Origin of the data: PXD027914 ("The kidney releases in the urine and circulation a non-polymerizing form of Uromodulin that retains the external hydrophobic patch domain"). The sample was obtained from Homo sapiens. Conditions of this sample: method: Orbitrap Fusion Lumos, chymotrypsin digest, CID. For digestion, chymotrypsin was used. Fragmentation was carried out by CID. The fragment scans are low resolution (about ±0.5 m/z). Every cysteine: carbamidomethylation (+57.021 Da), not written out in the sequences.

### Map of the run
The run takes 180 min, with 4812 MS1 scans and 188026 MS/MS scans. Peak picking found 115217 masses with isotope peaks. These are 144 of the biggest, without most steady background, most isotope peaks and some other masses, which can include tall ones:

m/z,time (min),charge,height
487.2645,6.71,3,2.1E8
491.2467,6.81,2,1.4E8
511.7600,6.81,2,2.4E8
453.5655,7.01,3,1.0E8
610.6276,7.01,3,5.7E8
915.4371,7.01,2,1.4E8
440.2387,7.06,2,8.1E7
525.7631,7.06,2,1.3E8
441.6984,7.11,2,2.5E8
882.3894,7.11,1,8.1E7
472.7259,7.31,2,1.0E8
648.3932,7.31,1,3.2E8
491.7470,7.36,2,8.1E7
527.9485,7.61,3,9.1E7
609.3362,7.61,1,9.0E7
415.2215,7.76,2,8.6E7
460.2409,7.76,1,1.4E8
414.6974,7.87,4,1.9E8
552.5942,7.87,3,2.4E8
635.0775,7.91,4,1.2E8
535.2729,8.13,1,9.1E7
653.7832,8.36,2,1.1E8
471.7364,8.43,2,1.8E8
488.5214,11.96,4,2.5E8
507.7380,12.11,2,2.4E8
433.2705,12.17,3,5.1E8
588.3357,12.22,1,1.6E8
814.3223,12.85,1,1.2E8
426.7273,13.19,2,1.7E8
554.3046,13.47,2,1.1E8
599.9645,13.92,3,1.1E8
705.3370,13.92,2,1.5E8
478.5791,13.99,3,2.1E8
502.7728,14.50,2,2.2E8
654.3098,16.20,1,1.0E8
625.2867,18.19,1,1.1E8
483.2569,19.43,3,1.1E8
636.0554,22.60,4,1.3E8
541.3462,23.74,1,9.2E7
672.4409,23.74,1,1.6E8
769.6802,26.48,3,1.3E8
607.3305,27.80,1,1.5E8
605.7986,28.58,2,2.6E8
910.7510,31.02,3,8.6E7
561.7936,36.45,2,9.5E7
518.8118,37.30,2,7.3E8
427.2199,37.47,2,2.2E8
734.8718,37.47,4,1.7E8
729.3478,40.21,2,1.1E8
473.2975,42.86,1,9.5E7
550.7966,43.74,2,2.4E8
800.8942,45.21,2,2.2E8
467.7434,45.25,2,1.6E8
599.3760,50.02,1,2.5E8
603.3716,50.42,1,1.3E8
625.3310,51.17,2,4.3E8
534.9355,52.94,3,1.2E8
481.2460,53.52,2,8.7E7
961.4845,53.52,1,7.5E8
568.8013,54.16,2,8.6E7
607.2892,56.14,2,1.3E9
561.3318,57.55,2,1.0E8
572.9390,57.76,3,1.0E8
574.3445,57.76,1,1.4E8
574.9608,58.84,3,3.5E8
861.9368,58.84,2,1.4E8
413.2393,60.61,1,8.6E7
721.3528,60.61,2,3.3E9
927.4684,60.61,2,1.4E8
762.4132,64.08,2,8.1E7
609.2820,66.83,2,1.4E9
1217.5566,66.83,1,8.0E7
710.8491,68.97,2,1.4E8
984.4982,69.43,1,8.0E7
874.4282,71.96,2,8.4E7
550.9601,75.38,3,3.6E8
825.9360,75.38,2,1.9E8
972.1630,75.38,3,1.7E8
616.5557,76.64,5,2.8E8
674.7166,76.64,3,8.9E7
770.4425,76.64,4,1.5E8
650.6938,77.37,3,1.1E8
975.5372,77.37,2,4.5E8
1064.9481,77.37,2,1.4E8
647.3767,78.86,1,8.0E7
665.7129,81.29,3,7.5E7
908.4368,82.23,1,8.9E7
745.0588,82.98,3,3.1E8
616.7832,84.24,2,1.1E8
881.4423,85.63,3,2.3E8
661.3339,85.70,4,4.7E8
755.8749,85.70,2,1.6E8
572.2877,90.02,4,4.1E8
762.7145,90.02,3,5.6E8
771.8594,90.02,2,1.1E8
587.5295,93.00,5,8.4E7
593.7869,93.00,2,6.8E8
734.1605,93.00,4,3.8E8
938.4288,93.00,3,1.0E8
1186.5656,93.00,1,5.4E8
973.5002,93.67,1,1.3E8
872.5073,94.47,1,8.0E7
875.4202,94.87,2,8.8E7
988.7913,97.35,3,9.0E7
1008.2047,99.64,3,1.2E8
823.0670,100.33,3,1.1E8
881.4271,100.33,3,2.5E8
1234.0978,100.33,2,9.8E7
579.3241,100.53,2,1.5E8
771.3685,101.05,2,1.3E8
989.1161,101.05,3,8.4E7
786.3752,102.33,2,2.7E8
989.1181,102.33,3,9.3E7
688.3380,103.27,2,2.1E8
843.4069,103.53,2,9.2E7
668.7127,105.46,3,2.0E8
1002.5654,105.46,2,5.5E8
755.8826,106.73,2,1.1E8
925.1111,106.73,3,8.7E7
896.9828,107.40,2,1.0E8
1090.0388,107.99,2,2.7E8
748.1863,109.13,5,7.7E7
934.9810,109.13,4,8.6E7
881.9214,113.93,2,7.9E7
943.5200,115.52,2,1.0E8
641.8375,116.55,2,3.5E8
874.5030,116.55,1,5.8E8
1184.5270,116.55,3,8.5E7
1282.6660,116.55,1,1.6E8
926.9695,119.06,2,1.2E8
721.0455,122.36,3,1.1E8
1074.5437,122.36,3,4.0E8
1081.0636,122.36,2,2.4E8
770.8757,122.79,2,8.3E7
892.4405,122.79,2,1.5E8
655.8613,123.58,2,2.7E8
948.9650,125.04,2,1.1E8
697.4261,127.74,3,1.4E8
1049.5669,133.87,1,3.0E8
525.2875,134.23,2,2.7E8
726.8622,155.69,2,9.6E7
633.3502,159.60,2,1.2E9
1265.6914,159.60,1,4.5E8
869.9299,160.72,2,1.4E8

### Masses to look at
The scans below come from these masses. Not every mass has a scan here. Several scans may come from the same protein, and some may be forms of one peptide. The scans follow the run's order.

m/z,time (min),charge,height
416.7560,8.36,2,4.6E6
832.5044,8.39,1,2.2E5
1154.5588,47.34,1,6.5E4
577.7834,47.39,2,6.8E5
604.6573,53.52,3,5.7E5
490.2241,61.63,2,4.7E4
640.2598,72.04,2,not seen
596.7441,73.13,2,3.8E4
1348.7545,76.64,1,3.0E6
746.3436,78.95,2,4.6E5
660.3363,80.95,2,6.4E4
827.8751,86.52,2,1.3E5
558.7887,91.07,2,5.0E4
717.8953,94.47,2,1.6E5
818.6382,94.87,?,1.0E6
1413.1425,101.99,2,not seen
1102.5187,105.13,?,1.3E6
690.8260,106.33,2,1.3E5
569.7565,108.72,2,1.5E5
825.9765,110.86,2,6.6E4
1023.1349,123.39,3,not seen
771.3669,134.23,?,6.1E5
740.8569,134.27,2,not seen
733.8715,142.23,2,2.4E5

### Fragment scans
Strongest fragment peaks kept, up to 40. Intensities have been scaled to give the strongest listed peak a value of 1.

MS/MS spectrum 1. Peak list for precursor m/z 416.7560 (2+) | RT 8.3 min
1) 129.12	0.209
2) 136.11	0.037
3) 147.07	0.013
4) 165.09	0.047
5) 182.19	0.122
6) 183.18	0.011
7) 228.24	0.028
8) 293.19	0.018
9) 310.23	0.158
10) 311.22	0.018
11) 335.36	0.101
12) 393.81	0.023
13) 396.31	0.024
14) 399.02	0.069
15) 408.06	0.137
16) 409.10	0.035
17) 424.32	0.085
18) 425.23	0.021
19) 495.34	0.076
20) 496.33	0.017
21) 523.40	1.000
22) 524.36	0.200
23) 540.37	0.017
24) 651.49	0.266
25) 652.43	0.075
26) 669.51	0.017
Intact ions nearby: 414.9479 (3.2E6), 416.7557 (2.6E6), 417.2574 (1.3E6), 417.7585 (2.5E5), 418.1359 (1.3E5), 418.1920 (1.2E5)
Possible sequences:
- RGPLVKY (confidence 0.99)
Interpreted peaks:
1) 129.12	0.209 (a1)
2) 136.11	0.037 (immonium Y)
3) 147.07	0.013 (unassigned)
4) 165.09	0.047 (y1-17)
5) 182.19	0.122 (y1)
6) 183.18	0.011 (unassigned)
7) 228.24	0.028 (unassigned)
8) 293.19	0.018 (unassigned)
9) 310.23	0.158 (y2)
10) 311.22	0.018 (unassigned)
11) 335.36	0.101 (unassigned)
12) 393.81	0.023 (unassigned)
13) 396.31	0.024 (a4)
14) 399.02	0.069 (unassigned)
15) 408.06	0.137 (precursor-18^2+)
16) 409.10	0.035 (unassigned)
17) 424.32	0.085 (b4)
18) 425.23	0.021 (b4 M+1)
19) 495.34	0.076 (a5)
20) 496.33	0.017 (unassigned)
21) 523.40	1.000 (b5)
22) 524.36	0.200 (b5 M+1)
23) 540.37	0.017 (unassigned)
24) 651.49	0.266 (b6)
25) 652.43	0.075 (b6 M+1)
26) 669.51	0.017 (unassigned)

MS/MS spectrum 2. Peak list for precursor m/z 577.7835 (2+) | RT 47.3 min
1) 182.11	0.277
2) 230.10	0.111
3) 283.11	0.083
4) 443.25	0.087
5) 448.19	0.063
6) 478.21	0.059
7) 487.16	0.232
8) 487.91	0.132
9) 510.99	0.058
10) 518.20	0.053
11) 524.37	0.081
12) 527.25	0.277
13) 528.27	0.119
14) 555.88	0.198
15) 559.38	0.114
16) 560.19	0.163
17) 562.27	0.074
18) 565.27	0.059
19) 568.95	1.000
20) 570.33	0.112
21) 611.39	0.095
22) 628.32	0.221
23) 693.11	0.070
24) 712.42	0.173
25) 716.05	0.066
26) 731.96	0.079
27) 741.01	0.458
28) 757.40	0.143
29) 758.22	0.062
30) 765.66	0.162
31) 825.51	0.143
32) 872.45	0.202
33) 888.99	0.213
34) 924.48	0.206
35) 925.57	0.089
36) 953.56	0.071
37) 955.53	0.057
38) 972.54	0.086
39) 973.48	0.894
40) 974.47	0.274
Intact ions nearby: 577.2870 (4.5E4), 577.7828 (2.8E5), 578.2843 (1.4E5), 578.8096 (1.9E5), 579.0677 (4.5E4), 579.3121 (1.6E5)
Possible sequences:
- KGLN(+0.98)LTEDTY (confidence 0.90)
Interpreted peaks:
1) 182.11	0.277 (y1)
2) 230.10	0.111 (unassigned)
3) 283.11	0.083 (y2)
4) 443.25	0.087 (unassigned)
5) 448.19	0.063 (unassigned)
6) 478.21	0.059 (unassigned)
7) 487.16	0.232 (unassigned)
8) 487.91	0.132 (unassigned)
9) 510.99	0.058 (unassigned)
10) 518.20	0.053 (unassigned)
11) 524.37	0.081 (unassigned)
12) 527.25	0.277 (y4 or b5)
13) 528.27	0.119 (unassigned)
14) 555.88	0.198 (unassigned)
15) 559.38	0.114 (unassigned)
16) 560.19	0.163 (unassigned)
17) 562.27	0.074 (unassigned)
18) 565.27	0.059 (unassigned)
19) 568.95	1.000 (precursor-18^2+)
20) 570.33	0.112 (unassigned)
21) 611.39	0.095 (b6-17)
22) 628.32	0.221 (b6 or y5)
23) 693.11	0.070 (unassigned)
24) 712.42	0.173 (unassigned)
25) 716.05	0.066 (unassigned)
26) 731.96	0.079 (unassigned)
27) 741.01	0.458 (unassigned)
28) 757.40	0.143 (b7)
29) 758.22	0.062 (b7 M+1)
30) 765.66	0.162 (unassigned)
31) 825.51	0.143 (unassigned)
32) 872.45	0.202 (b8)
33) 888.99	0.213 (unassigned)
34) 924.48	0.206 (unassigned)
35) 925.57	0.089 (unassigned)
36) 953.56	0.071 (unassigned)
37) 955.53	0.057 (b9-18)
38) 972.54	0.086 (unassigned)
39) 973.48	0.894 (b9)
40) 974.47	0.274 (b9 M+1)

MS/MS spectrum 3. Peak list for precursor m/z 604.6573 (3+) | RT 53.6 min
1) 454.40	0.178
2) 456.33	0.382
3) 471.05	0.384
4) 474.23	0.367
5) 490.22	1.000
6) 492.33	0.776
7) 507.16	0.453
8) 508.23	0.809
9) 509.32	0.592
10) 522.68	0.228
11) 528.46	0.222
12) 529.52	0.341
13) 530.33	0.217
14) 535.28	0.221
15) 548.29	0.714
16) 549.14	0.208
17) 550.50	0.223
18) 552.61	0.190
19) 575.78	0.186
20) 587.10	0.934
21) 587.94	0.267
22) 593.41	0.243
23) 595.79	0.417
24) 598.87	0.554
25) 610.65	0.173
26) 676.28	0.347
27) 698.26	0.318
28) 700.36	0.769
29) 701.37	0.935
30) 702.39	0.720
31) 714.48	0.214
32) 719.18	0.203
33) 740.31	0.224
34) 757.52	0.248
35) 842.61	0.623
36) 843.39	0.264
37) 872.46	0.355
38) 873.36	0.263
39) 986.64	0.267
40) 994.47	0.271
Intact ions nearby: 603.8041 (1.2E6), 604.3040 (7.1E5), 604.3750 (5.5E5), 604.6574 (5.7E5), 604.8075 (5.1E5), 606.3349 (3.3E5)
Possible sequences:
- KGLN(+0.98)LTEDTYKPRIY (confidence 0.50)
Interpreted peaks:
1) 454.40	0.178 (unassigned)
2) 456.33	0.382 (unassigned)
3) 471.05	0.384 (y7^2+)
4) 474.23	0.367 (unassigned)
5) 490.22	1.000 (unassigned)
6) 492.33	0.776 (unassigned)
7) 507.16	0.453 (unassigned)
8) 508.23	0.809 (unassigned)
9) 509.32	0.592 (unassigned)
10) 522.68	0.228 (unassigned)
11) 528.46	0.222 (y8^2+)
12) 529.52	0.341 (unassigned)
13) 530.33	0.217 (unassigned)
14) 535.28	0.221 (unassigned)
15) 548.29	0.714 (y4)
16) 549.14	0.208 (y4 M+1)
17) 550.50	0.223 (unassigned)
18) 552.61	0.190 (unassigned)
19) 575.78	0.186 (unassigned)
20) 587.10	0.934 (unassigned)
21) 587.94	0.267 (unassigned)
22) 593.41	0.243 (unassigned)
23) 595.79	0.417 (unassigned)
24) 598.87	0.554 (precursor-18^3+)
25) 610.65	0.173 (unassigned)
26) 676.28	0.347 (y5)
27) 698.26	0.318 (unassigned)
28) 700.36	0.769 (y11^2+)
29) 701.37	0.935 (unassigned)
30) 702.39	0.720 (unassigned)
31) 714.48	0.214 (unassigned)
32) 719.18	0.203 (unassigned)
33) 740.31	0.224 (unassigned)
34) 757.52	0.248 (y12^2+ or b7)
35) 842.61	0.623 (y14^2+)
36) 843.39	0.264 (unassigned)
37) 872.46	0.355 (b8)
38) 873.36	0.263 (unassigned)
39) 986.64	0.267 (unassigned)
40) 994.47	0.271 (unassigned)

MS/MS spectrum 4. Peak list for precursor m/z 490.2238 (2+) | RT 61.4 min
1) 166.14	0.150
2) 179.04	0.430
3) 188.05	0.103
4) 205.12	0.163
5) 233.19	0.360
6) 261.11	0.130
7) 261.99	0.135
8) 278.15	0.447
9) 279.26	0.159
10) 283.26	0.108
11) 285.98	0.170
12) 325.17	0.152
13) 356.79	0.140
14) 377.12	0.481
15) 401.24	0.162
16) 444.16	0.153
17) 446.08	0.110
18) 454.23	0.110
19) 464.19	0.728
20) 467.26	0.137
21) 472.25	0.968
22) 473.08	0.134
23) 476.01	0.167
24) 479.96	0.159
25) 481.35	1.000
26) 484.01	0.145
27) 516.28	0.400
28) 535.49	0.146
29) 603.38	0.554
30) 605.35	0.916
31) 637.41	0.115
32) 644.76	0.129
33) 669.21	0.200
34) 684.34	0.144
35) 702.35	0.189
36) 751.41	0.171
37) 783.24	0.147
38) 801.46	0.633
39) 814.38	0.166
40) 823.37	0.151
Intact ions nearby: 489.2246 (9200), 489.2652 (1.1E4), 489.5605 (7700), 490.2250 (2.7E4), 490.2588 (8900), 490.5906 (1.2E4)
Possible sequences:
- DLTDASVVC (confidence 0.99)
Interpreted peaks:
1) 166.14	0.150 (unassigned)
2) 179.04	0.430 (y1)
3) 188.05	0.103 (unassigned)
4) 205.12	0.163 (unassigned)
5) 233.19	0.360 (unassigned)
6) 261.11	0.130 (unassigned)
7) 261.99	0.135 (unassigned)
8) 278.15	0.447 (y2)
9) 279.26	0.159 (unassigned)
10) 283.26	0.108 (unassigned)
11) 285.98	0.170 (unassigned)
12) 325.17	0.152 (unassigned)
13) 356.79	0.140 (unassigned)
14) 377.12	0.481 (y3)
15) 401.24	0.162 (unassigned)
16) 444.16	0.153 (unassigned)
17) 446.08	0.110 (unassigned)
18) 454.23	0.110 (unassigned)
19) 464.19	0.728 (y4)
20) 467.26	0.137 (unassigned)
21) 472.25	0.968 (unassigned)
22) 473.08	0.134 (unassigned)
23) 476.01	0.167 (unassigned)
24) 479.96	0.159 (unassigned)
25) 481.35	1.000 (precursor-18^2+)
26) 484.01	0.145 (unassigned)
27) 516.28	0.400 (b5)
28) 535.49	0.146 (unassigned)
29) 603.38	0.554 (b6)
30) 605.35	0.916 (unassigned)
31) 637.41	0.115 (unassigned)
32) 644.76	0.129 (unassigned)
33) 669.21	0.200 (unassigned)
34) 684.34	0.144 (b7-18)
35) 702.35	0.189 (b7)
36) 751.41	0.171 (y7)
37) 783.24	0.147 (unassigned)
38) 801.46	0.633 (b8)
39) 814.38	0.166 (unassigned)
40) 823.37	0.151 (unassigned)

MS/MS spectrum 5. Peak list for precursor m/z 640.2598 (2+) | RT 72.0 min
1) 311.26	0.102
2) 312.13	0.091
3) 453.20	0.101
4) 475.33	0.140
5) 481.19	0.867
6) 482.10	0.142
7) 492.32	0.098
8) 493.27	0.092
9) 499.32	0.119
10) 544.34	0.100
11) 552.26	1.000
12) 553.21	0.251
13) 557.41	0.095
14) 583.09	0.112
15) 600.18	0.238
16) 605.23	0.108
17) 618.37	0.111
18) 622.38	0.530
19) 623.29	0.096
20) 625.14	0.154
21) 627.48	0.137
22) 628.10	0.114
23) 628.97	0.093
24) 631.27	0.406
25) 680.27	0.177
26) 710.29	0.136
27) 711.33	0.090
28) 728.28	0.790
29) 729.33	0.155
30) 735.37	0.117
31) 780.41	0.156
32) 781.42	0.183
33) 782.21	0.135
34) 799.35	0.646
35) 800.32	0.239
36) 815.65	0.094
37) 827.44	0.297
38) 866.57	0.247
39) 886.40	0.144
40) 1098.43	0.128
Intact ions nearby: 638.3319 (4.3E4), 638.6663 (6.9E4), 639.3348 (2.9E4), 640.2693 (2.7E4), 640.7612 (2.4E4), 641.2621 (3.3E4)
Possible sequences:
- SSDYFQAPSDY (confidence 0.99)
Interpreted peaks:
1) 311.26	0.102 (unassigned)
2) 312.13	0.091 (unassigned)
3) 453.20	0.101 (b4)
4) 475.33	0.140 (unassigned)
5) 481.19	0.867 (y4)
6) 482.10	0.142 (y4 M+1)
7) 492.32	0.098 (unassigned)
8) 493.27	0.092 (unassigned)
9) 499.32	0.119 (unassigned)
10) 544.34	0.100 (unassigned)
11) 552.26	1.000 (y5)
12) 553.21	0.251 (y5 M+1)
13) 557.41	0.095 (unassigned)
14) 583.09	0.112 (unassigned)
15) 600.18	0.238 (b5)
16) 605.23	0.108 (unassigned)
17) 618.37	0.111 (unassigned)
18) 622.38	0.530 (unassigned)
19) 623.29	0.096 (unassigned)
20) 625.14	0.154 (unassigned)
21) 627.48	0.137 (unassigned)
22) 628.10	0.114 (unassigned)
23) 628.97	0.093 (unassigned)
24) 631.27	0.406 (precursor-18^2+)
25) 680.27	0.177 (y6)
26) 710.29	0.136 (b6-18)
27) 711.33	0.090 (unassigned)
28) 728.28	0.790 (b6)
29) 729.33	0.155 (b6 M+1)
30) 735.37	0.117 (unassigned)
31) 780.41	0.156 (unassigned)
32) 781.42	0.183 (unassigned)
33) 782.21	0.135 (unassigned)
34) 799.35	0.646 (b7)
35) 800.32	0.239 (b7 M+1)
36) 815.65	0.094 (unassigned)
37) 827.44	0.297 (y7)
38) 866.57	0.247 (unassigned)
39) 886.40	0.144 (unassigned)
40) 1098.43	0.128 (b10)

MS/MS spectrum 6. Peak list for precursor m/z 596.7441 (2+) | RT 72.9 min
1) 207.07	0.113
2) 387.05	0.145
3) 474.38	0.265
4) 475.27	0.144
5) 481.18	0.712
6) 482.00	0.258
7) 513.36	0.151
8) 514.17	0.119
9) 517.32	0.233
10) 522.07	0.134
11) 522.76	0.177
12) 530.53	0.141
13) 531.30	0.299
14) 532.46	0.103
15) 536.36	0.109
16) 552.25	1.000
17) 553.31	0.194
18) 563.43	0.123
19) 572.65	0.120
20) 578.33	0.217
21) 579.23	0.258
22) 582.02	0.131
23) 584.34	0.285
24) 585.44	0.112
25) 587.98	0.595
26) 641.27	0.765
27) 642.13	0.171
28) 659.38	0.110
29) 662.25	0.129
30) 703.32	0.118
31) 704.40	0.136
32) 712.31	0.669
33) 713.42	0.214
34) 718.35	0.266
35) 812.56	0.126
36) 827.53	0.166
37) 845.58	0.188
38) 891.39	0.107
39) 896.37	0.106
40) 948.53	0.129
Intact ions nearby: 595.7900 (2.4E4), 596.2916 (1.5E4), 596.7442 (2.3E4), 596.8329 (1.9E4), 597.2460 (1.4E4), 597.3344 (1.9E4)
Compared with scan 5, the neutral mass is about 87.03 Da lighter. The peaks in common include that scan's y4 and y5. Shifted by that mass: that scan's b5 to 513.36 (b4 here), b6 to 641.27 (b5 here), b7 to 712.31 (b6 here).
Possible sequences:
- SDYFQAPSDY (confidence 0.99)
Interpreted peaks:
1) 207.07	0.113 (unassigned)
2) 387.05	0.145 (unassigned)
3) 474.38	0.265 (unassigned)
4) 475.27	0.144 (unassigned)
5) 481.18	0.712 (y4)
6) 482.00	0.258 (y4 M+1)
7) 513.36	0.151 (b4)
8) 514.17	0.119 (unassigned)
9) 517.32	0.233 (unassigned)
10) 522.07	0.134 (unassigned)
11) 522.76	0.177 (unassigned)
12) 530.53	0.141 (unassigned)
13) 531.30	0.299 (unassigned)
14) 532.46	0.103 (unassigned)
15) 536.36	0.109 (unassigned)
16) 552.25	1.000 (y5)
17) 553.31	0.194 (y5 M+1)
18) 563.43	0.123 (unassigned)
19) 572.65	0.120 (unassigned)
20) 578.33	0.217 (unassigned)
21) 579.23	0.258 (unassigned)
22) 582.02	0.131 (unassigned)
23) 584.34	0.285 (unassigned)
24) 585.44	0.112 (unassigned)
25) 587.98	0.595 (precursor-18^2+)
26) 641.27	0.765 (b5)
27) 642.13	0.171 (b5 M+1)
28) 659.38	0.110 (unassigned)
29) 662.25	0.129 (y6-18)
30) 703.32	0.118 (unassigned)
31) 704.40	0.136 (unassigned)
32) 712.31	0.669 (b6)
33) 713.42	0.214 (b6 M+1)
34) 718.35	0.266 (unassigned)
35) 812.56	0.126 (unassigned)
36) 827.53	0.166 (unassigned)
37) 845.58	0.188 (unassigned)
38) 891.39	0.107 (unassigned)
39) 896.37	0.106 (b8)
40) 948.53	0.129 (unassigned)

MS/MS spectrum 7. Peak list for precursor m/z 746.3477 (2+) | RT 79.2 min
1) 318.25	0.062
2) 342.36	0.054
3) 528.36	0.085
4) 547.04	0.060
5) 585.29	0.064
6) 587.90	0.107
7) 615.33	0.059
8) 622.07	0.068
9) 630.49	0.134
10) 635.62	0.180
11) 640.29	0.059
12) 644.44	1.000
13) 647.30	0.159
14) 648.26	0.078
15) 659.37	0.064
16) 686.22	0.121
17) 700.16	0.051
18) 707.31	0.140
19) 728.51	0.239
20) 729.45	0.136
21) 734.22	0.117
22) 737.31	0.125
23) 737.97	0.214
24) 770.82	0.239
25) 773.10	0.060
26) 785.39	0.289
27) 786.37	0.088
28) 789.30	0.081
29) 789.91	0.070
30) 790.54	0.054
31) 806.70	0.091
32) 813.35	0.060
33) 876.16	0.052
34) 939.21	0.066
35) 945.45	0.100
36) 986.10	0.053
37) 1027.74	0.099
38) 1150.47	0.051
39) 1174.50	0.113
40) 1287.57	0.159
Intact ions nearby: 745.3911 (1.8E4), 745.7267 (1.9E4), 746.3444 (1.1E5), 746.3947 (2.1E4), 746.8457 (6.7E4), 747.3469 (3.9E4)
Possible sequences:
- RGQWGTVCDNLW (confidence 0.99)
Interpreted peaks:
1) 318.25	0.062 (y2)
2) 342.36	0.054 (b3)
3) 528.36	0.085 (b4)
4) 547.04	0.060 (unassigned)
5) 585.29	0.064 (b5)
6) 587.90	0.107 (b10^2+)
7) 615.33	0.059 (unassigned)
8) 622.07	0.068 (unassigned)
9) 630.49	0.134 (unassigned)
10) 635.62	0.180 (unassigned)
11) 640.29	0.059 (unassigned)
12) 644.44	1.000 (b11^2+)
13) 647.30	0.159 (unassigned)
14) 648.26	0.078 (unassigned)
15) 659.37	0.064 (unassigned)
16) 686.22	0.121 (b6)
17) 700.16	0.051 (unassigned)
18) 707.31	0.140 (y5)
19) 728.51	0.239 (unassigned)
20) 729.45	0.136 (unassigned)
21) 734.22	0.117 (unassigned)
22) 737.31	0.125 (precursor-18^2+)
23) 737.97	0.214 (unassigned)
24) 770.82	0.239 (unassigned)
25) 773.10	0.060 (unassigned)
26) 785.39	0.289 (b7)
27) 786.37	0.088 (b7 M+1)
28) 789.30	0.081 (y6-17)
29) 789.91	0.070 (unassigned)
30) 790.54	0.054 (unassigned)
31) 806.70	0.091 (unassigned)
32) 813.35	0.060 (unassigned)
33) 876.16	0.052 (unassigned)
34) 939.21	0.066 (unassigned)
35) 945.45	0.100 (b8)
36) 986.10	0.053 (unassigned)
37) 1027.74	0.099 (unassigned)
38) 1150.47	0.051 (y9)
39) 1174.50	0.113 (b10)
40) 1287.57	0.159 (b11)

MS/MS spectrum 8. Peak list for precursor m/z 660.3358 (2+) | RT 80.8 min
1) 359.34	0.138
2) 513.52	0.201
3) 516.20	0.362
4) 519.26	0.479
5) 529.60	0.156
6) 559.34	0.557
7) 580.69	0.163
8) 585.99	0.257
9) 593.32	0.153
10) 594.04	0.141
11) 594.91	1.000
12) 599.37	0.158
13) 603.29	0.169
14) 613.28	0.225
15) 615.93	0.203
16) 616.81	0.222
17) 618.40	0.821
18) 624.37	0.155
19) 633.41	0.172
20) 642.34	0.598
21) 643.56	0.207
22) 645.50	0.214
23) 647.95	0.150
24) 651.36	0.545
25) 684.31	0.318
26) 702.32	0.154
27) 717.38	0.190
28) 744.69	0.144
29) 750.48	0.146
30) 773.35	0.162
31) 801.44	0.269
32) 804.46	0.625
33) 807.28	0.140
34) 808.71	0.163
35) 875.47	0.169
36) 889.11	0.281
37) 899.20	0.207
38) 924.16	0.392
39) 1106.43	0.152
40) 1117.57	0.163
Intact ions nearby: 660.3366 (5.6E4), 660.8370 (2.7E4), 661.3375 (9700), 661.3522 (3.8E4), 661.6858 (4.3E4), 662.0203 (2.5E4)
Relative to scan 4, the neutral mass is about 340.22 Da heavier. Shared peaks include scan 4's b5, b6, b7 and b8. Moved by the same mass: scan 4's y1 to 519.26 (y4 here), y2 to 618.40 (y5 here), y3 to 717.38 (y6 here), y4 to 804.46 (y7 here).
Possible sequences:
- DLTDASVVCRAL (confidence 0.99)
Interpreted peaks:
1) 359.34	0.138 (y3 or y6^2+)
2) 513.52	0.201 (unassigned)
3) 516.20	0.362 (b5)
4) 519.26	0.479 (y4)
5) 529.60	0.156 (unassigned)
6) 559.34	0.557 (b10^2+)
7) 580.69	0.163 (unassigned)
8) 585.99	0.257 (unassigned)
9) 593.32	0.153 (unassigned)
10) 594.04	0.141 (unassigned)
11) 594.91	1.000 (b11^2+)
12) 599.37	0.158 (unassigned)
13) 603.29	0.169 (b6)
14) 613.28	0.225 (unassigned)
15) 615.93	0.203 (unassigned)
16) 616.81	0.222 (unassigned)
17) 618.40	0.821 (y5)
18) 624.37	0.155 (unassigned)
19) 633.41	0.172 (unassigned)
20) 642.34	0.598 (unassigned)
21) 643.56	0.207 (unassigned)
22) 645.50	0.214 (unassigned)
23) 647.95	0.150 (unassigned)
24) 651.36	0.545 (precursor-18^2+)
25) 684.31	0.318 (b7-18)
26) 702.32	0.154 (b7)
27) 717.38	0.190 (y6)
28) 744.69	0.144 (unassigned)
29) 750.48	0.146 (unassigned)
30) 773.35	0.162 (unassigned)
31) 801.44	0.269 (b8)
32) 804.46	0.625 (y7)
33) 807.28	0.140 (unassigned)
34) 808.71	0.163 (unassigned)
35) 875.47	0.169 (y8)
36) 889.11	0.281 (unassigned)
37) 899.20	0.207 (unassigned)
38) 924.16	0.392 (unassigned)
39) 1106.43	0.152 (unassigned)
40) 1117.57	0.163 (b10)

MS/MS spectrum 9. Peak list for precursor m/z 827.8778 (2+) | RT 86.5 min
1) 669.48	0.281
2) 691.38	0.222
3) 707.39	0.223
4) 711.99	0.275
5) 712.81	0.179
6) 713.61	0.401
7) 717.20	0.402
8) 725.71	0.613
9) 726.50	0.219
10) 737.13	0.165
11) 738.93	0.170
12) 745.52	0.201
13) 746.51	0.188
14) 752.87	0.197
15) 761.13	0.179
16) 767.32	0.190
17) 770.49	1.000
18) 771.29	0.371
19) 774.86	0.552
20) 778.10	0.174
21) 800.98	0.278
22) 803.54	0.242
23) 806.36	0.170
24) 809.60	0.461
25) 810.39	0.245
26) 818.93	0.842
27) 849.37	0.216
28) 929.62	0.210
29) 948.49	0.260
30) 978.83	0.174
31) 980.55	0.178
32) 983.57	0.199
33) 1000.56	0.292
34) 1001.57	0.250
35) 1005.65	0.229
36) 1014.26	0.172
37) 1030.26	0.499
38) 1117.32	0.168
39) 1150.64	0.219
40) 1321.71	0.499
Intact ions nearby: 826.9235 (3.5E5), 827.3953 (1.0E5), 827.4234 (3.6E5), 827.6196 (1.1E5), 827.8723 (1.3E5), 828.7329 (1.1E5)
Against scan 7, this peptide measures about 163.06 Da heavier. Shared peaks include that scan's y5 and y9. Moved by the same mass, divided by the ion's charge: that scan's b4 to 691.38 (b5 here), b6 to 849.37 (b7 here), b7 to 948.49 (b8 here), b10^2+ to 669.48 (b11^2+ here).
Possible sequences:
- YRGQWGTVCDNLW (confidence 0.99)
Interpreted peaks:
1) 669.48	0.281 (b11^2+)
2) 691.38	0.222 (b5)
3) 707.39	0.223 (y5)
4) 711.99	0.275 (unassigned)
5) 712.81	0.179 (unassigned)
6) 713.61	0.401 (unassigned)
7) 717.20	0.402 (unassigned)
8) 725.71	0.613 (unassigned)
9) 726.50	0.219 (unassigned)
10) 737.13	0.165 (unassigned)
11) 738.93	0.170 (unassigned)
12) 745.52	0.201 (unassigned)
13) 746.51	0.188 (unassigned)
14) 752.87	0.197 (unassigned)
15) 761.13	0.179 (unassigned)
16) 767.32	0.190 (unassigned)
17) 770.49	1.000 (unassigned)
18) 771.29	0.371 (unassigned)
19) 774.86	0.552 (unassigned)
20) 778.10	0.174 (unassigned)
21) 800.98	0.278 (unassigned)
22) 803.54	0.242 (unassigned)
23) 806.36	0.170 (y6)
24) 809.60	0.461 (unassigned)
25) 810.39	0.245 (unassigned)
26) 818.93	0.842 (precursor-18^2+)
27) 849.37	0.216 (b7)
28) 929.62	0.210 (unassigned)
29) 948.49	0.260 (b8)
30) 978.83	0.174 (unassigned)
31) 980.55	0.178 (unassigned)
32) 983.57	0.199 (unassigned)
33) 1000.56	0.292 (unassigned)
34) 1001.57	0.250 (unassigned)
35) 1005.65	0.229 (unassigned)
36) 1014.26	0.172 (unassigned)
37) 1030.26	0.499 (unassigned)
38) 1117.32	0.168 (unassigned)
39) 1150.64	0.219 (y9)
40) 1321.71	0.499 (unassigned)

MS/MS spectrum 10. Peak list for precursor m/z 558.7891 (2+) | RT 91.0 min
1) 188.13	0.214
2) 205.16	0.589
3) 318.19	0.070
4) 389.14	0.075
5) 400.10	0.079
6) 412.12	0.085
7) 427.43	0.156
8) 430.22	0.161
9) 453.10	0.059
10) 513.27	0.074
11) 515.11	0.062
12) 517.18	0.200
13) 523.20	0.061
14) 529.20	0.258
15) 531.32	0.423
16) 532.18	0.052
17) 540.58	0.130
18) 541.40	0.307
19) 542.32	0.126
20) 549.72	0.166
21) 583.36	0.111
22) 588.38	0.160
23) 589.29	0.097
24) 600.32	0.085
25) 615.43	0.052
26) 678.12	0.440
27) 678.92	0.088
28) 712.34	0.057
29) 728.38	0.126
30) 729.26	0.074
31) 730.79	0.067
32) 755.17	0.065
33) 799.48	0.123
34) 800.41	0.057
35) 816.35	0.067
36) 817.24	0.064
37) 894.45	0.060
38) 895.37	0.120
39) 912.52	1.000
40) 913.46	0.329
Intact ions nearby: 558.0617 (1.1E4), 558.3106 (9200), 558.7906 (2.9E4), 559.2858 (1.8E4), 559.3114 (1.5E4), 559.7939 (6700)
Possible sequences:
- TANLEAQALW (confidence 0.99)
Interpreted peaks:
1) 188.13	0.214 (y1-17)
2) 205.16	0.589 (y1)
3) 318.19	0.070 (y2)
4) 389.14	0.075 (y3)
5) 400.10	0.079 (b4)
6) 412.12	0.085 (unassigned)
7) 427.43	0.156 (unassigned)
8) 430.22	0.161 (unassigned)
9) 453.10	0.059 (unassigned)
10) 513.27	0.074 (unassigned)
11) 515.11	0.062 (unassigned)
12) 517.18	0.200 (y4)
13) 523.20	0.061 (unassigned)
14) 529.20	0.258 (b5)
15) 531.32	0.423 (unassigned)
16) 532.18	0.052 (unassigned)
17) 540.58	0.130 (unassigned)
18) 541.40	0.307 (unassigned)
19) 542.32	0.126 (unassigned)
20) 549.72	0.166 (precursor-18^2+)
21) 583.36	0.111 (b6-17)
22) 588.38	0.160 (y5)
23) 589.29	0.097 (unassigned)
24) 600.32	0.085 (b6)
25) 615.43	0.052 (unassigned)
26) 678.12	0.440 (unassigned)
27) 678.92	0.088 (unassigned)
28) 712.34	0.057 (unassigned)
29) 728.38	0.126 (b7)
30) 729.26	0.074 (b7 M+1)
31) 730.79	0.067 (unassigned)
32) 755.17	0.065 (unassigned)
33) 799.48	0.123 (b8)
34) 800.41	0.057 (b8 M+1)
35) 816.35	0.067 (unassigned)
36) 817.24	0.064 (unassigned)
37) 894.45	0.060 (b9-18)
38) 895.37	0.120 (b9-17)
39) 912.52	1.000 (b9)
40) 913.46	0.329 (b9 M+1)

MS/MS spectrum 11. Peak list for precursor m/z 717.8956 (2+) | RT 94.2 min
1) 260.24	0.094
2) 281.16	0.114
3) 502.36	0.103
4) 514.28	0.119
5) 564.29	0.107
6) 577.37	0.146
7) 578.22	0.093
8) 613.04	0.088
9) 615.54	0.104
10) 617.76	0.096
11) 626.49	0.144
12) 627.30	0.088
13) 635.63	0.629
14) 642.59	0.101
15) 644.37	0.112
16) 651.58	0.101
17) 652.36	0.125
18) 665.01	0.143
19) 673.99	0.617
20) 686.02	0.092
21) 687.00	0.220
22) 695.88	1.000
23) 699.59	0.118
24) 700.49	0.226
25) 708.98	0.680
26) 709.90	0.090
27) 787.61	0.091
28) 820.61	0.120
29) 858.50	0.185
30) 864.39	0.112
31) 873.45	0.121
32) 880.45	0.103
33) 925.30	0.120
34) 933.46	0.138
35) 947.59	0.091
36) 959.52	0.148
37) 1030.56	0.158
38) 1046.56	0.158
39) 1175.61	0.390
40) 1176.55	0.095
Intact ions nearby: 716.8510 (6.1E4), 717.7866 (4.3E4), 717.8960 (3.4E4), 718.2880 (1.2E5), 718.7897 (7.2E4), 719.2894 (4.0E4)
Possible sequences:
- AYAVATGDALLEKL (confidence 0.99)
Interpreted peaks:
1) 260.24	0.094 (y2)
2) 281.16	0.114 (unassigned)
3) 502.36	0.103 (y4)
4) 514.28	0.119 (unassigned)
5) 564.29	0.107 (unassigned)
6) 577.37	0.146 (b6)
7) 578.22	0.093 (unassigned)
8) 613.04	0.088 (unassigned)
9) 615.54	0.104 (y5)
10) 617.76	0.096 (unassigned)
11) 626.49	0.144 (unassigned)
12) 627.30	0.088 (unassigned)
13) 635.63	0.629 (unassigned)
14) 642.59	0.101 (unassigned)
15) 644.37	0.112 (unassigned)
16) 651.58	0.101 (unassigned)
17) 652.36	0.125 (b13^2+)
18) 665.01	0.143 (unassigned)
19) 673.99	0.617 (unassigned)
20) 686.02	0.092 (unassigned)
21) 687.00	0.220 (unassigned)
22) 695.88	1.000 (unassigned)
23) 699.59	0.118 (unassigned)
24) 700.49	0.226 (unassigned)
25) 708.98	0.680 (precursor-18^2+)
26) 709.90	0.090 (unassigned)
27) 787.61	0.091 (unassigned)
28) 820.61	0.120 (unassigned)
29) 858.50	0.185 (y8)
30) 864.39	0.112 (unassigned)
31) 873.45	0.121 (unassigned)
32) 880.45	0.103 (unassigned)
33) 925.30	0.120 (unassigned)
34) 933.46	0.138 (b10)
35) 947.59	0.091 (unassigned)
36) 959.52	0.148 (y9)
37) 1030.56	0.158 (y10)
38) 1046.56	0.158 (b11)
39) 1175.61	0.390 (b12)
40) 1176.55	0.095 (b12 M+1)

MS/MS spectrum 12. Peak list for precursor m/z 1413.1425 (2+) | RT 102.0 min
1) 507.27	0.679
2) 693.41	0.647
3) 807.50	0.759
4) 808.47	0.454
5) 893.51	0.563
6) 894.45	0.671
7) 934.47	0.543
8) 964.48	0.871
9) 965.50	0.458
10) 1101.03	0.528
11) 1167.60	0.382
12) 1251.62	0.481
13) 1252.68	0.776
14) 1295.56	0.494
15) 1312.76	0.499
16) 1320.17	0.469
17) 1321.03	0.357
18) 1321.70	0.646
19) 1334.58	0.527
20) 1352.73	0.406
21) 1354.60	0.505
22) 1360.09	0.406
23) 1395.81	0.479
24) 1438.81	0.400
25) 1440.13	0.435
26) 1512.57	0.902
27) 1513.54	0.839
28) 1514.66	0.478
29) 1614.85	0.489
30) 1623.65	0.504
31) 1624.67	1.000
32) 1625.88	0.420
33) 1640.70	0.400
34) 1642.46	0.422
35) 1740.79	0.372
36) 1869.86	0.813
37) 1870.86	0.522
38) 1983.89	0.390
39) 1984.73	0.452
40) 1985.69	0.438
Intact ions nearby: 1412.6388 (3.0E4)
Possible sequences:
- GQGSGPIMLDEVQCTGTEASLADCKSL picked at isotope +1 (confidence 0.80)
- GQ(+0.98)GSGPIMLDEVQCTGTEASLADCKSL (confidence 0.05)
Interpreted peaks under the best match:
1) 507.27	0.679 (y4)
2) 693.41	0.647 (y6)
3) 807.50	0.759 (unassigned)
4) 808.47	0.454 (unassigned)
5) 893.51	0.563 (y8)
6) 894.45	0.671 (unassigned)
7) 934.47	0.543 (unassigned)
8) 964.48	0.871 (y9)
9) 965.50	0.458 (y9 M+1)
10) 1101.03	0.528 (unassigned)
11) 1167.60	0.382 (b12-17)
12) 1251.62	0.481 (y12)
13) 1252.68	0.776 (unassigned)
14) 1295.56	0.494 (unassigned)
15) 1312.76	0.499 (b13)
16) 1320.17	0.469 (y25^2+)
17) 1321.03	0.357 (unassigned)
18) 1321.70	0.646 (unassigned)
19) 1334.58	0.527 (unassigned)
20) 1352.73	0.406 (y13)
21) 1354.60	0.505 (unassigned)
22) 1360.09	0.406 (unassigned)
23) 1395.81	0.479 (unassigned)
24) 1438.81	0.400 (unassigned)
25) 1440.13	0.435 (unassigned)
26) 1512.57	0.902 (y14)
27) 1513.54	0.839 (y14 M+1)
28) 1514.66	0.478 (unassigned)
29) 1614.85	0.489 (unassigned)
30) 1623.65	0.504 (unassigned)
31) 1624.67	1.000 (unassigned)
32) 1625.88	0.420 (unassigned)
33) 1640.70	0.400 (y15)
34) 1642.46	0.422 (unassigned)
35) 1740.79	0.372 (unassigned)
36) 1869.86	0.813 (unassigned)
37) 1870.86	0.522 (unassigned)
38) 1983.89	0.390 (y18)
39) 1984.73	0.452 (y18 M+1)
40) 1985.69	0.438 (unassigned)

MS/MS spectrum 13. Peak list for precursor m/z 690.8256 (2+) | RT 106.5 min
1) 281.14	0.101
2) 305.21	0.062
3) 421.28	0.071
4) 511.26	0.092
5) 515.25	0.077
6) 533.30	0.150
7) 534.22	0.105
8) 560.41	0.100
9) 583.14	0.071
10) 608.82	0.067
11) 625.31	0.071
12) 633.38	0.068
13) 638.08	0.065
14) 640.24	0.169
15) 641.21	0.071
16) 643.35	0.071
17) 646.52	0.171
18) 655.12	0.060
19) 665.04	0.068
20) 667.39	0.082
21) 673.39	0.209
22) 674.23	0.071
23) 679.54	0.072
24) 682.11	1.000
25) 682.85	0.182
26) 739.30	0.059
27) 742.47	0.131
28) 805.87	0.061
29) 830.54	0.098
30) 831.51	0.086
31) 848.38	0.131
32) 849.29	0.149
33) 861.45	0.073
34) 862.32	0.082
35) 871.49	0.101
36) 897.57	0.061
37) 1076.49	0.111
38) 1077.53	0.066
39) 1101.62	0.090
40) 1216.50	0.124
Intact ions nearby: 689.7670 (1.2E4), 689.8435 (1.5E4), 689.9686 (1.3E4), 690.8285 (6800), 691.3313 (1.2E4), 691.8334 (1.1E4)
Possible sequences: no confident match

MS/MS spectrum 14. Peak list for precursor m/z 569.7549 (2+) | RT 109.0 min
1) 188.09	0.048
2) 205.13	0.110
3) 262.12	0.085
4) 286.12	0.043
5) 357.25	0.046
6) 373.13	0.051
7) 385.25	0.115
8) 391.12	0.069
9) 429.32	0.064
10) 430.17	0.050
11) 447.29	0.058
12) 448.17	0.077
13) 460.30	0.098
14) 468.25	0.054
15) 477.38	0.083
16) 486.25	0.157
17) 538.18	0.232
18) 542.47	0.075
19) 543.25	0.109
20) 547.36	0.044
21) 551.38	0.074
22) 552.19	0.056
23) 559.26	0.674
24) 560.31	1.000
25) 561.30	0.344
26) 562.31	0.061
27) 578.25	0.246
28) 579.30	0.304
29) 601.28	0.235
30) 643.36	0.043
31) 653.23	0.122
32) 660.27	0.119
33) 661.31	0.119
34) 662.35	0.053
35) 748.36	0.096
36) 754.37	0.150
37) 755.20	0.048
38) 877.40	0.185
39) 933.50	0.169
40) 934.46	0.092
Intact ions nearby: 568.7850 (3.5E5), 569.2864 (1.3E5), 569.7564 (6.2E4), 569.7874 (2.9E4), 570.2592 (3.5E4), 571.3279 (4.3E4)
Possible sequences:
- VADVTDFEGW (confidence 0.99)
Interpreted peaks:
1) 188.09	0.048 (y1-17)
2) 205.13	0.110 (y1)
3) 262.12	0.085 (y2)
4) 286.12	0.043 (b3)
5) 357.25	0.046 (a4)
6) 373.13	0.051 (y3-18)
7) 385.25	0.115 (b4)
8) 391.12	0.069 (y3)
9) 429.32	0.064 (unassigned)
10) 430.17	0.050 (unassigned)
11) 447.29	0.058 (unassigned)
12) 448.17	0.077 (unassigned)
13) 460.30	0.098 (unassigned)
14) 468.25	0.054 (b5-18)
15) 477.38	0.083 (unassigned)
16) 486.25	0.157 (b5)
17) 538.18	0.232 (y4)
18) 542.47	0.075 (unassigned)
19) 543.25	0.109 (unassigned)
20) 547.36	0.044 (unassigned)
21) 551.38	0.074 (unassigned)
22) 552.19	0.056 (unassigned)
23) 559.26	0.674 (unassigned)
24) 560.31	1.000 (precursor-18^2+)
25) 561.30	0.344 (unassigned)
26) 562.31	0.061 (unassigned)
27) 578.25	0.246 (unassigned)
28) 579.30	0.304 (unassigned)
29) 601.28	0.235 (b6)
30) 643.36	0.043 (unassigned)
31) 653.23	0.122 (y5)
32) 660.27	0.119 (unassigned)
33) 661.31	0.119 (unassigned)
34) 662.35	0.053 (unassigned)
35) 748.36	0.096 (b7)
36) 754.37	0.150 (y6)
37) 755.20	0.048 (y6 M+1)
38) 877.40	0.185 (b8)
39) 933.50	0.169 (unassigned)
40) 934.46	0.092 (b9)

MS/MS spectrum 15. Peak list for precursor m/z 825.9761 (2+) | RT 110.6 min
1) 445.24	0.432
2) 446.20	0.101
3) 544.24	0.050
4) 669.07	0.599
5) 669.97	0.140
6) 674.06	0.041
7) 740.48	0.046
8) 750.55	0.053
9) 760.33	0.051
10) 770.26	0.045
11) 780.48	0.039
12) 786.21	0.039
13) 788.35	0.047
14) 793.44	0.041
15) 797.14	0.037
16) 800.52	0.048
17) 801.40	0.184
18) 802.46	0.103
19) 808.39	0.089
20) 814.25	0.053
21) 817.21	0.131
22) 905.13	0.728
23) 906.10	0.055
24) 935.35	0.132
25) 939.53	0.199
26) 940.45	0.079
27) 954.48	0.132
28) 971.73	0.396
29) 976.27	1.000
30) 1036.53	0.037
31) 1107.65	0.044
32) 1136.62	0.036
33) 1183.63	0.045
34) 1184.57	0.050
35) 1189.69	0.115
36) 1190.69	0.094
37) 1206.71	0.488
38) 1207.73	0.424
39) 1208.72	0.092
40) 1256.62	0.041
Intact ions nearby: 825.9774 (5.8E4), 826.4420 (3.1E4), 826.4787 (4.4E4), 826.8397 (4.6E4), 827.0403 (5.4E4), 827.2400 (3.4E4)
Possible sequences:
- QLLLPRSDLAVPSEL (confidence 0.90)
Interpreted peaks:
1) 445.24	0.432 (y4)
2) 446.20	0.101 (y4 M+1)
3) 544.24	0.050 (y5)
4) 669.07	0.599 (unassigned)
5) 669.97	0.140 (unassigned)
6) 674.06	0.041 (unassigned)
7) 740.48	0.046 (unassigned)
8) 750.55	0.053 (unassigned)
9) 760.33	0.051 (unassigned)
10) 770.26	0.045 (unassigned)
11) 780.48	0.039 (a7)
12) 786.21	0.039 (unassigned)
13) 788.35	0.047 (unassigned)
14) 793.44	0.041 (unassigned)
15) 797.14	0.037 (unassigned)
16) 800.52	0.048 (unassigned)
17) 801.40	0.184 (unassigned)
18) 802.46	0.103 (unassigned)
19) 808.39	0.089 (b7)
20) 814.25	0.053 (unassigned)
21) 817.21	0.131 (precursor-18^2+)
22) 905.13	0.728 (unassigned)
23) 906.10	0.055 (unassigned)
24) 935.35	0.132 (unassigned)
25) 939.53	0.199 (unassigned)
26) 940.45	0.079 (unassigned)
27) 954.48	0.132 (unassigned)
28) 971.73	0.396 (unassigned)
29) 976.27	1.000 (unassigned)
30) 1036.53	0.037 (b9)
31) 1107.65	0.044 (b10)
32) 1136.62	0.036 (unassigned)
33) 1183.63	0.045 (y11)
34) 1184.57	0.050 (unassigned)
35) 1189.69	0.115 (b11-17)
36) 1190.69	0.094 (b11-17 M+1)
37) 1206.71	0.488 (b11)
38) 1207.73	0.424 (b11 M+1)
39) 1208.72	0.092 (unassigned)
40) 1256.62	0.041 (unassigned)

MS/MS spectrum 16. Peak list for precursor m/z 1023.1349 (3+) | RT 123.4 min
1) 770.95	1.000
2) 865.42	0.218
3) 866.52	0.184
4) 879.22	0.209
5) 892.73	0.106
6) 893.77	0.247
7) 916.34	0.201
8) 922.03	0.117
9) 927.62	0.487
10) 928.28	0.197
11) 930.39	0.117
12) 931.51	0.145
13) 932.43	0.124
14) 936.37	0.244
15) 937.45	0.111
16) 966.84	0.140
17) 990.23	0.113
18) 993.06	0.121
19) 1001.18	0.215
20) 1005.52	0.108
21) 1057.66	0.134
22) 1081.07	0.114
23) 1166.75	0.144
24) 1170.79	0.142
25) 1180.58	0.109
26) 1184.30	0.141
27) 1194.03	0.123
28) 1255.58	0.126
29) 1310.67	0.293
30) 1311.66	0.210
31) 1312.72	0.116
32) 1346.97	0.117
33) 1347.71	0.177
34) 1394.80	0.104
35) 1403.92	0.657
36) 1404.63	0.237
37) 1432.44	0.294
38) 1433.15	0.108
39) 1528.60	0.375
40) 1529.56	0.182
Possible sequences:
- GQGSGPIMLDEVQCTGTEASLADCKSLGW (confidence 0.90)
Interpreted peaks:
1) 770.95	1.000 (unassigned)
2) 865.42	0.218 (y7)
3) 866.52	0.184 (unassigned)
4) 879.22	0.209 (unassigned)
5) 892.73	0.106 (unassigned)
6) 893.77	0.247 (unassigned)
7) 916.34	0.201 (unassigned)
8) 922.03	0.117 (b18-18^2+)
9) 927.62	0.487 (unassigned)
10) 928.28	0.197 (unassigned)
11) 930.39	0.117 (unassigned)
12) 931.51	0.145 (unassigned)
13) 932.43	0.124 (unassigned)
14) 936.37	0.244 (y8)
15) 937.45	0.111 (y8 M+1)
16) 966.84	0.140 (b19^2+)
17) 990.23	0.113 (unassigned)
18) 993.06	0.121 (unassigned)
19) 1001.18	0.215 (unassigned)
20) 1005.52	0.108 (unassigned)
21) 1057.66	0.134 (unassigned)
22) 1081.07	0.114 (unassigned)
23) 1166.75	0.144 (unassigned)
24) 1170.79	0.142 (y21^2+)
25) 1180.58	0.109 (unassigned)
26) 1184.30	0.141 (unassigned)
27) 1194.03	0.123 (unassigned)
28) 1255.58	0.126 (unassigned)
29) 1310.67	0.293 (unassigned)
30) 1311.66	0.210 (unassigned)
31) 1312.72	0.116 (unassigned)
32) 1346.97	0.117 (b26^2+)
33) 1347.71	0.177 (unassigned)
34) 1394.80	0.104 (b27-18^2+)
35) 1403.92	0.657 (b27^2+)
36) 1404.63	0.237 (unassigned)
37) 1432.44	0.294 (b28^2+)
38) 1433.15	0.108 (unassigned)
39) 1528.60	0.375 (unassigned)
40) 1529.56	0.182 (unassigned)

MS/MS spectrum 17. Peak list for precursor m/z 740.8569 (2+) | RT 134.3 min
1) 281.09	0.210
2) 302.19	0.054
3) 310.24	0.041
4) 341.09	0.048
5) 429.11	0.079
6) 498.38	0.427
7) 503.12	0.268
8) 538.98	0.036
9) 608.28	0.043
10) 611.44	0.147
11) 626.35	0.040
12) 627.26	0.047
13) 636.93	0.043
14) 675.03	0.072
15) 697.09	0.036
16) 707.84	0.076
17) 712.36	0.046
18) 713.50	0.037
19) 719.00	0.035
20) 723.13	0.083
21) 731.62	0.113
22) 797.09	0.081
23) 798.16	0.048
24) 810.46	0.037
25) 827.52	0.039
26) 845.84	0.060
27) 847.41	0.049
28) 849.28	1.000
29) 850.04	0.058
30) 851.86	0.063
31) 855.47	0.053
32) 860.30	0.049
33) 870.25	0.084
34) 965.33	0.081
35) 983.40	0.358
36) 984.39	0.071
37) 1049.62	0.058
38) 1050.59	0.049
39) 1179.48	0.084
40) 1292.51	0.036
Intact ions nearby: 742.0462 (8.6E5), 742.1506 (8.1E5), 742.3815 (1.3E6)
Possible sequences:
- GFSCSSDELPVLGL (confidence 0.90)
Interpreted peaks:
1) 281.09	0.210 (unassigned)
2) 302.19	0.054 (y3)
3) 310.24	0.041 (unassigned)
4) 341.09	0.048 (unassigned)
5) 429.11	0.079 (unassigned)
6) 498.38	0.427 (y5)
7) 503.12	0.268 (unassigned)
8) 538.98	0.036 (unassigned)
9) 608.28	0.043 (b6-18)
10) 611.44	0.147 (y6)
11) 626.35	0.040 (b6)
12) 627.26	0.047 (unassigned)
13) 636.93	0.043 (unassigned)
14) 675.03	0.072 (unassigned)
15) 697.09	0.036 (unassigned)
16) 707.84	0.076 (unassigned)
17) 712.36	0.046 (unassigned)
18) 713.50	0.037 (unassigned)
19) 719.00	0.035 (unassigned)
20) 723.13	0.083 (b7-18)
21) 731.62	0.113 (precursor-18^2+)
22) 797.09	0.081 (unassigned)
23) 798.16	0.048 (unassigned)
24) 810.46	0.037 (unassigned)
25) 827.52	0.039 (unassigned)
26) 845.84	0.060 (unassigned)
27) 847.41	0.049 (unassigned)
28) 849.28	1.000 (unassigned)
29) 850.04	0.058 (unassigned)
30) 851.86	0.063 (unassigned)
31) 855.47	0.053 (y8)
32) 860.30	0.049 (unassigned)
33) 870.25	0.084 (b8)
34) 965.33	0.081 (b9-18)
35) 983.40	0.358 (b9)
36) 984.39	0.071 (b9 M+1)
37) 1049.62	0.058 (unassigned)
38) 1050.59	0.049 (unassigned)
39) 1179.48	0.084 (b11)
40) 1292.51	0.036 (b12)

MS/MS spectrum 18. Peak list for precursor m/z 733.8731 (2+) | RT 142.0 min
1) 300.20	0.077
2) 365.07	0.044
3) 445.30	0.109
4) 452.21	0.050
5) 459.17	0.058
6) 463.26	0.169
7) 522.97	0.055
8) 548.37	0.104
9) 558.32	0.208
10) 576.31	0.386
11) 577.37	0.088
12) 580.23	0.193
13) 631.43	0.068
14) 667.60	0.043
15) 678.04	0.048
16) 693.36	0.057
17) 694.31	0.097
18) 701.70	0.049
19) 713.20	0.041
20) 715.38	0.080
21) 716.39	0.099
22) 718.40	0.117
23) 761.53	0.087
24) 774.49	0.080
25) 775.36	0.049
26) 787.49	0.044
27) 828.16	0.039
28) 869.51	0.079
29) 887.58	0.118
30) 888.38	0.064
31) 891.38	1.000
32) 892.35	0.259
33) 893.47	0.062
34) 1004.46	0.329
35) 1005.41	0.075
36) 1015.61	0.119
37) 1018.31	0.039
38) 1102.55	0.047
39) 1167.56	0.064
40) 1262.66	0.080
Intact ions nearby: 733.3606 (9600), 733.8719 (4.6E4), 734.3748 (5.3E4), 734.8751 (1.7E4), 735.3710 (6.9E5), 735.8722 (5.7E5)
Possible sequences:
- SLVYLPTIQSCW (confidence 0.99)
Interpreted peaks:
1) 300.20	0.077 (b3)
2) 365.07	0.044 (y2)
3) 445.30	0.109 (b4-18)
4) 452.21	0.050 (y3)
5) 459.17	0.058 (unassigned)
6) 463.26	0.169 (b4)
7) 522.97	0.055 (unassigned)
8) 548.37	0.104 (a5)
9) 558.32	0.208 (b5-18)
10) 576.31	0.386 (b5)
11) 577.37	0.088 (b5 M+1)
12) 580.23	0.193 (y4)
13) 631.43	0.068 (unassigned)
14) 667.60	0.043 (unassigned)
15) 678.04	0.048 (unassigned)
16) 693.36	0.057 (y5)
17) 694.31	0.097 (unassigned)
18) 701.70	0.049 (unassigned)
19) 713.20	0.041 (unassigned)
20) 715.38	0.080 (unassigned)
21) 716.39	0.099 (unassigned)
22) 718.40	0.117 (unassigned)
23) 761.53	0.087 (unassigned)
24) 774.49	0.080 (b7)
25) 775.36	0.049 (b7 M+1)
26) 787.49	0.044 (unassigned)
27) 828.16	0.039 (unassigned)
28) 869.51	0.079 (b8-18)
29) 887.58	0.118 (b8)
30) 888.38	0.064 (unassigned)
31) 891.38	1.000 (y7)
32) 892.35	0.259 (y7 M+1)
33) 893.47	0.062 (unassigned)
34) 1004.46	0.329 (y8)
35) 1005.41	0.075 (y8 M+1)
36) 1015.61	0.119 (b9)
37) 1018.31	0.039 (unassigned)
38) 1102.55	0.047 (b10)
39) 1167.56	0.064 (y9)
40) 1262.66	0.080 (b11)

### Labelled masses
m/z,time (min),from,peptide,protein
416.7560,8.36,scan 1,RGPLVKY,LGALS3BP
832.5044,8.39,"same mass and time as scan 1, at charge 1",RGPLVKY,LGALS3BP
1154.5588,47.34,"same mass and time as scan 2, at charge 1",KGLN(+0.98)LTEDTY,LGALS3BP
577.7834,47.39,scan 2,KGLN(+0.98)LTEDTY,LGALS3BP
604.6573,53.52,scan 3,KGLN(+0.98)LTEDTYKPRIY (only a guess),"LGALS3BP, if the peptide is right"
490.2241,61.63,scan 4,DLTDASVVC,LGALS3BP
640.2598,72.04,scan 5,SSDYFQAPSDY,LGALS3BP
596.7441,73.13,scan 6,SDYFQAPSDY,LGALS3BP
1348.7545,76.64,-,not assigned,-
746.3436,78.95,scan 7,RGQWGTVCDNLW,LGALS3BP
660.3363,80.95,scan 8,DLTDASVVCRAL,LGALS3BP
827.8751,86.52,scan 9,YRGQWGTVCDNLW,LGALS3BP
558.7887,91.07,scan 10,TANLEAQALW,LGALS3BP
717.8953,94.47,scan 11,AYAVATGDALLEKL,LGALS3BP
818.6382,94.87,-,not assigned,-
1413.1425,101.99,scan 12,GQGSGPIMLDEVQCTGTEASLADCKSL picked at isotope +1 (modification uncertain),LGALS3BP
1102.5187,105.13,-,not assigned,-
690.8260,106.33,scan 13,not assigned,-
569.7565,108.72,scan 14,VADVTDFEGW,LGALS3BP
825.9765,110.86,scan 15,QLLLPRSDLAVPSEL,LGALS3BP
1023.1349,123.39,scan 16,GQGSGPIMLDEVQCTGTEASLADCKSLGW,LGALS3BP
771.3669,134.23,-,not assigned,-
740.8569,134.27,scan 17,GFSCSSDELPVLGL,LGALS3BP
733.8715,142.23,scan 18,SLVYLPTIQSCW,LGALS3BP

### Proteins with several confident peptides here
- Scans 1, 2, 4, 5, 6, 7, 8, 9, 10, 11, 12, 14, 15, 16, 17 and 18: 16 peptides of Galectin-3-binding protein (LGALS3BP, Q08380). These scans cover residues 41-65, 80-108, 177-186, 265-278, 305-319, 395-404, 436-453, 479-490, 493-506 and 531-540 of its 585 residues. Scan 3 may belong here too.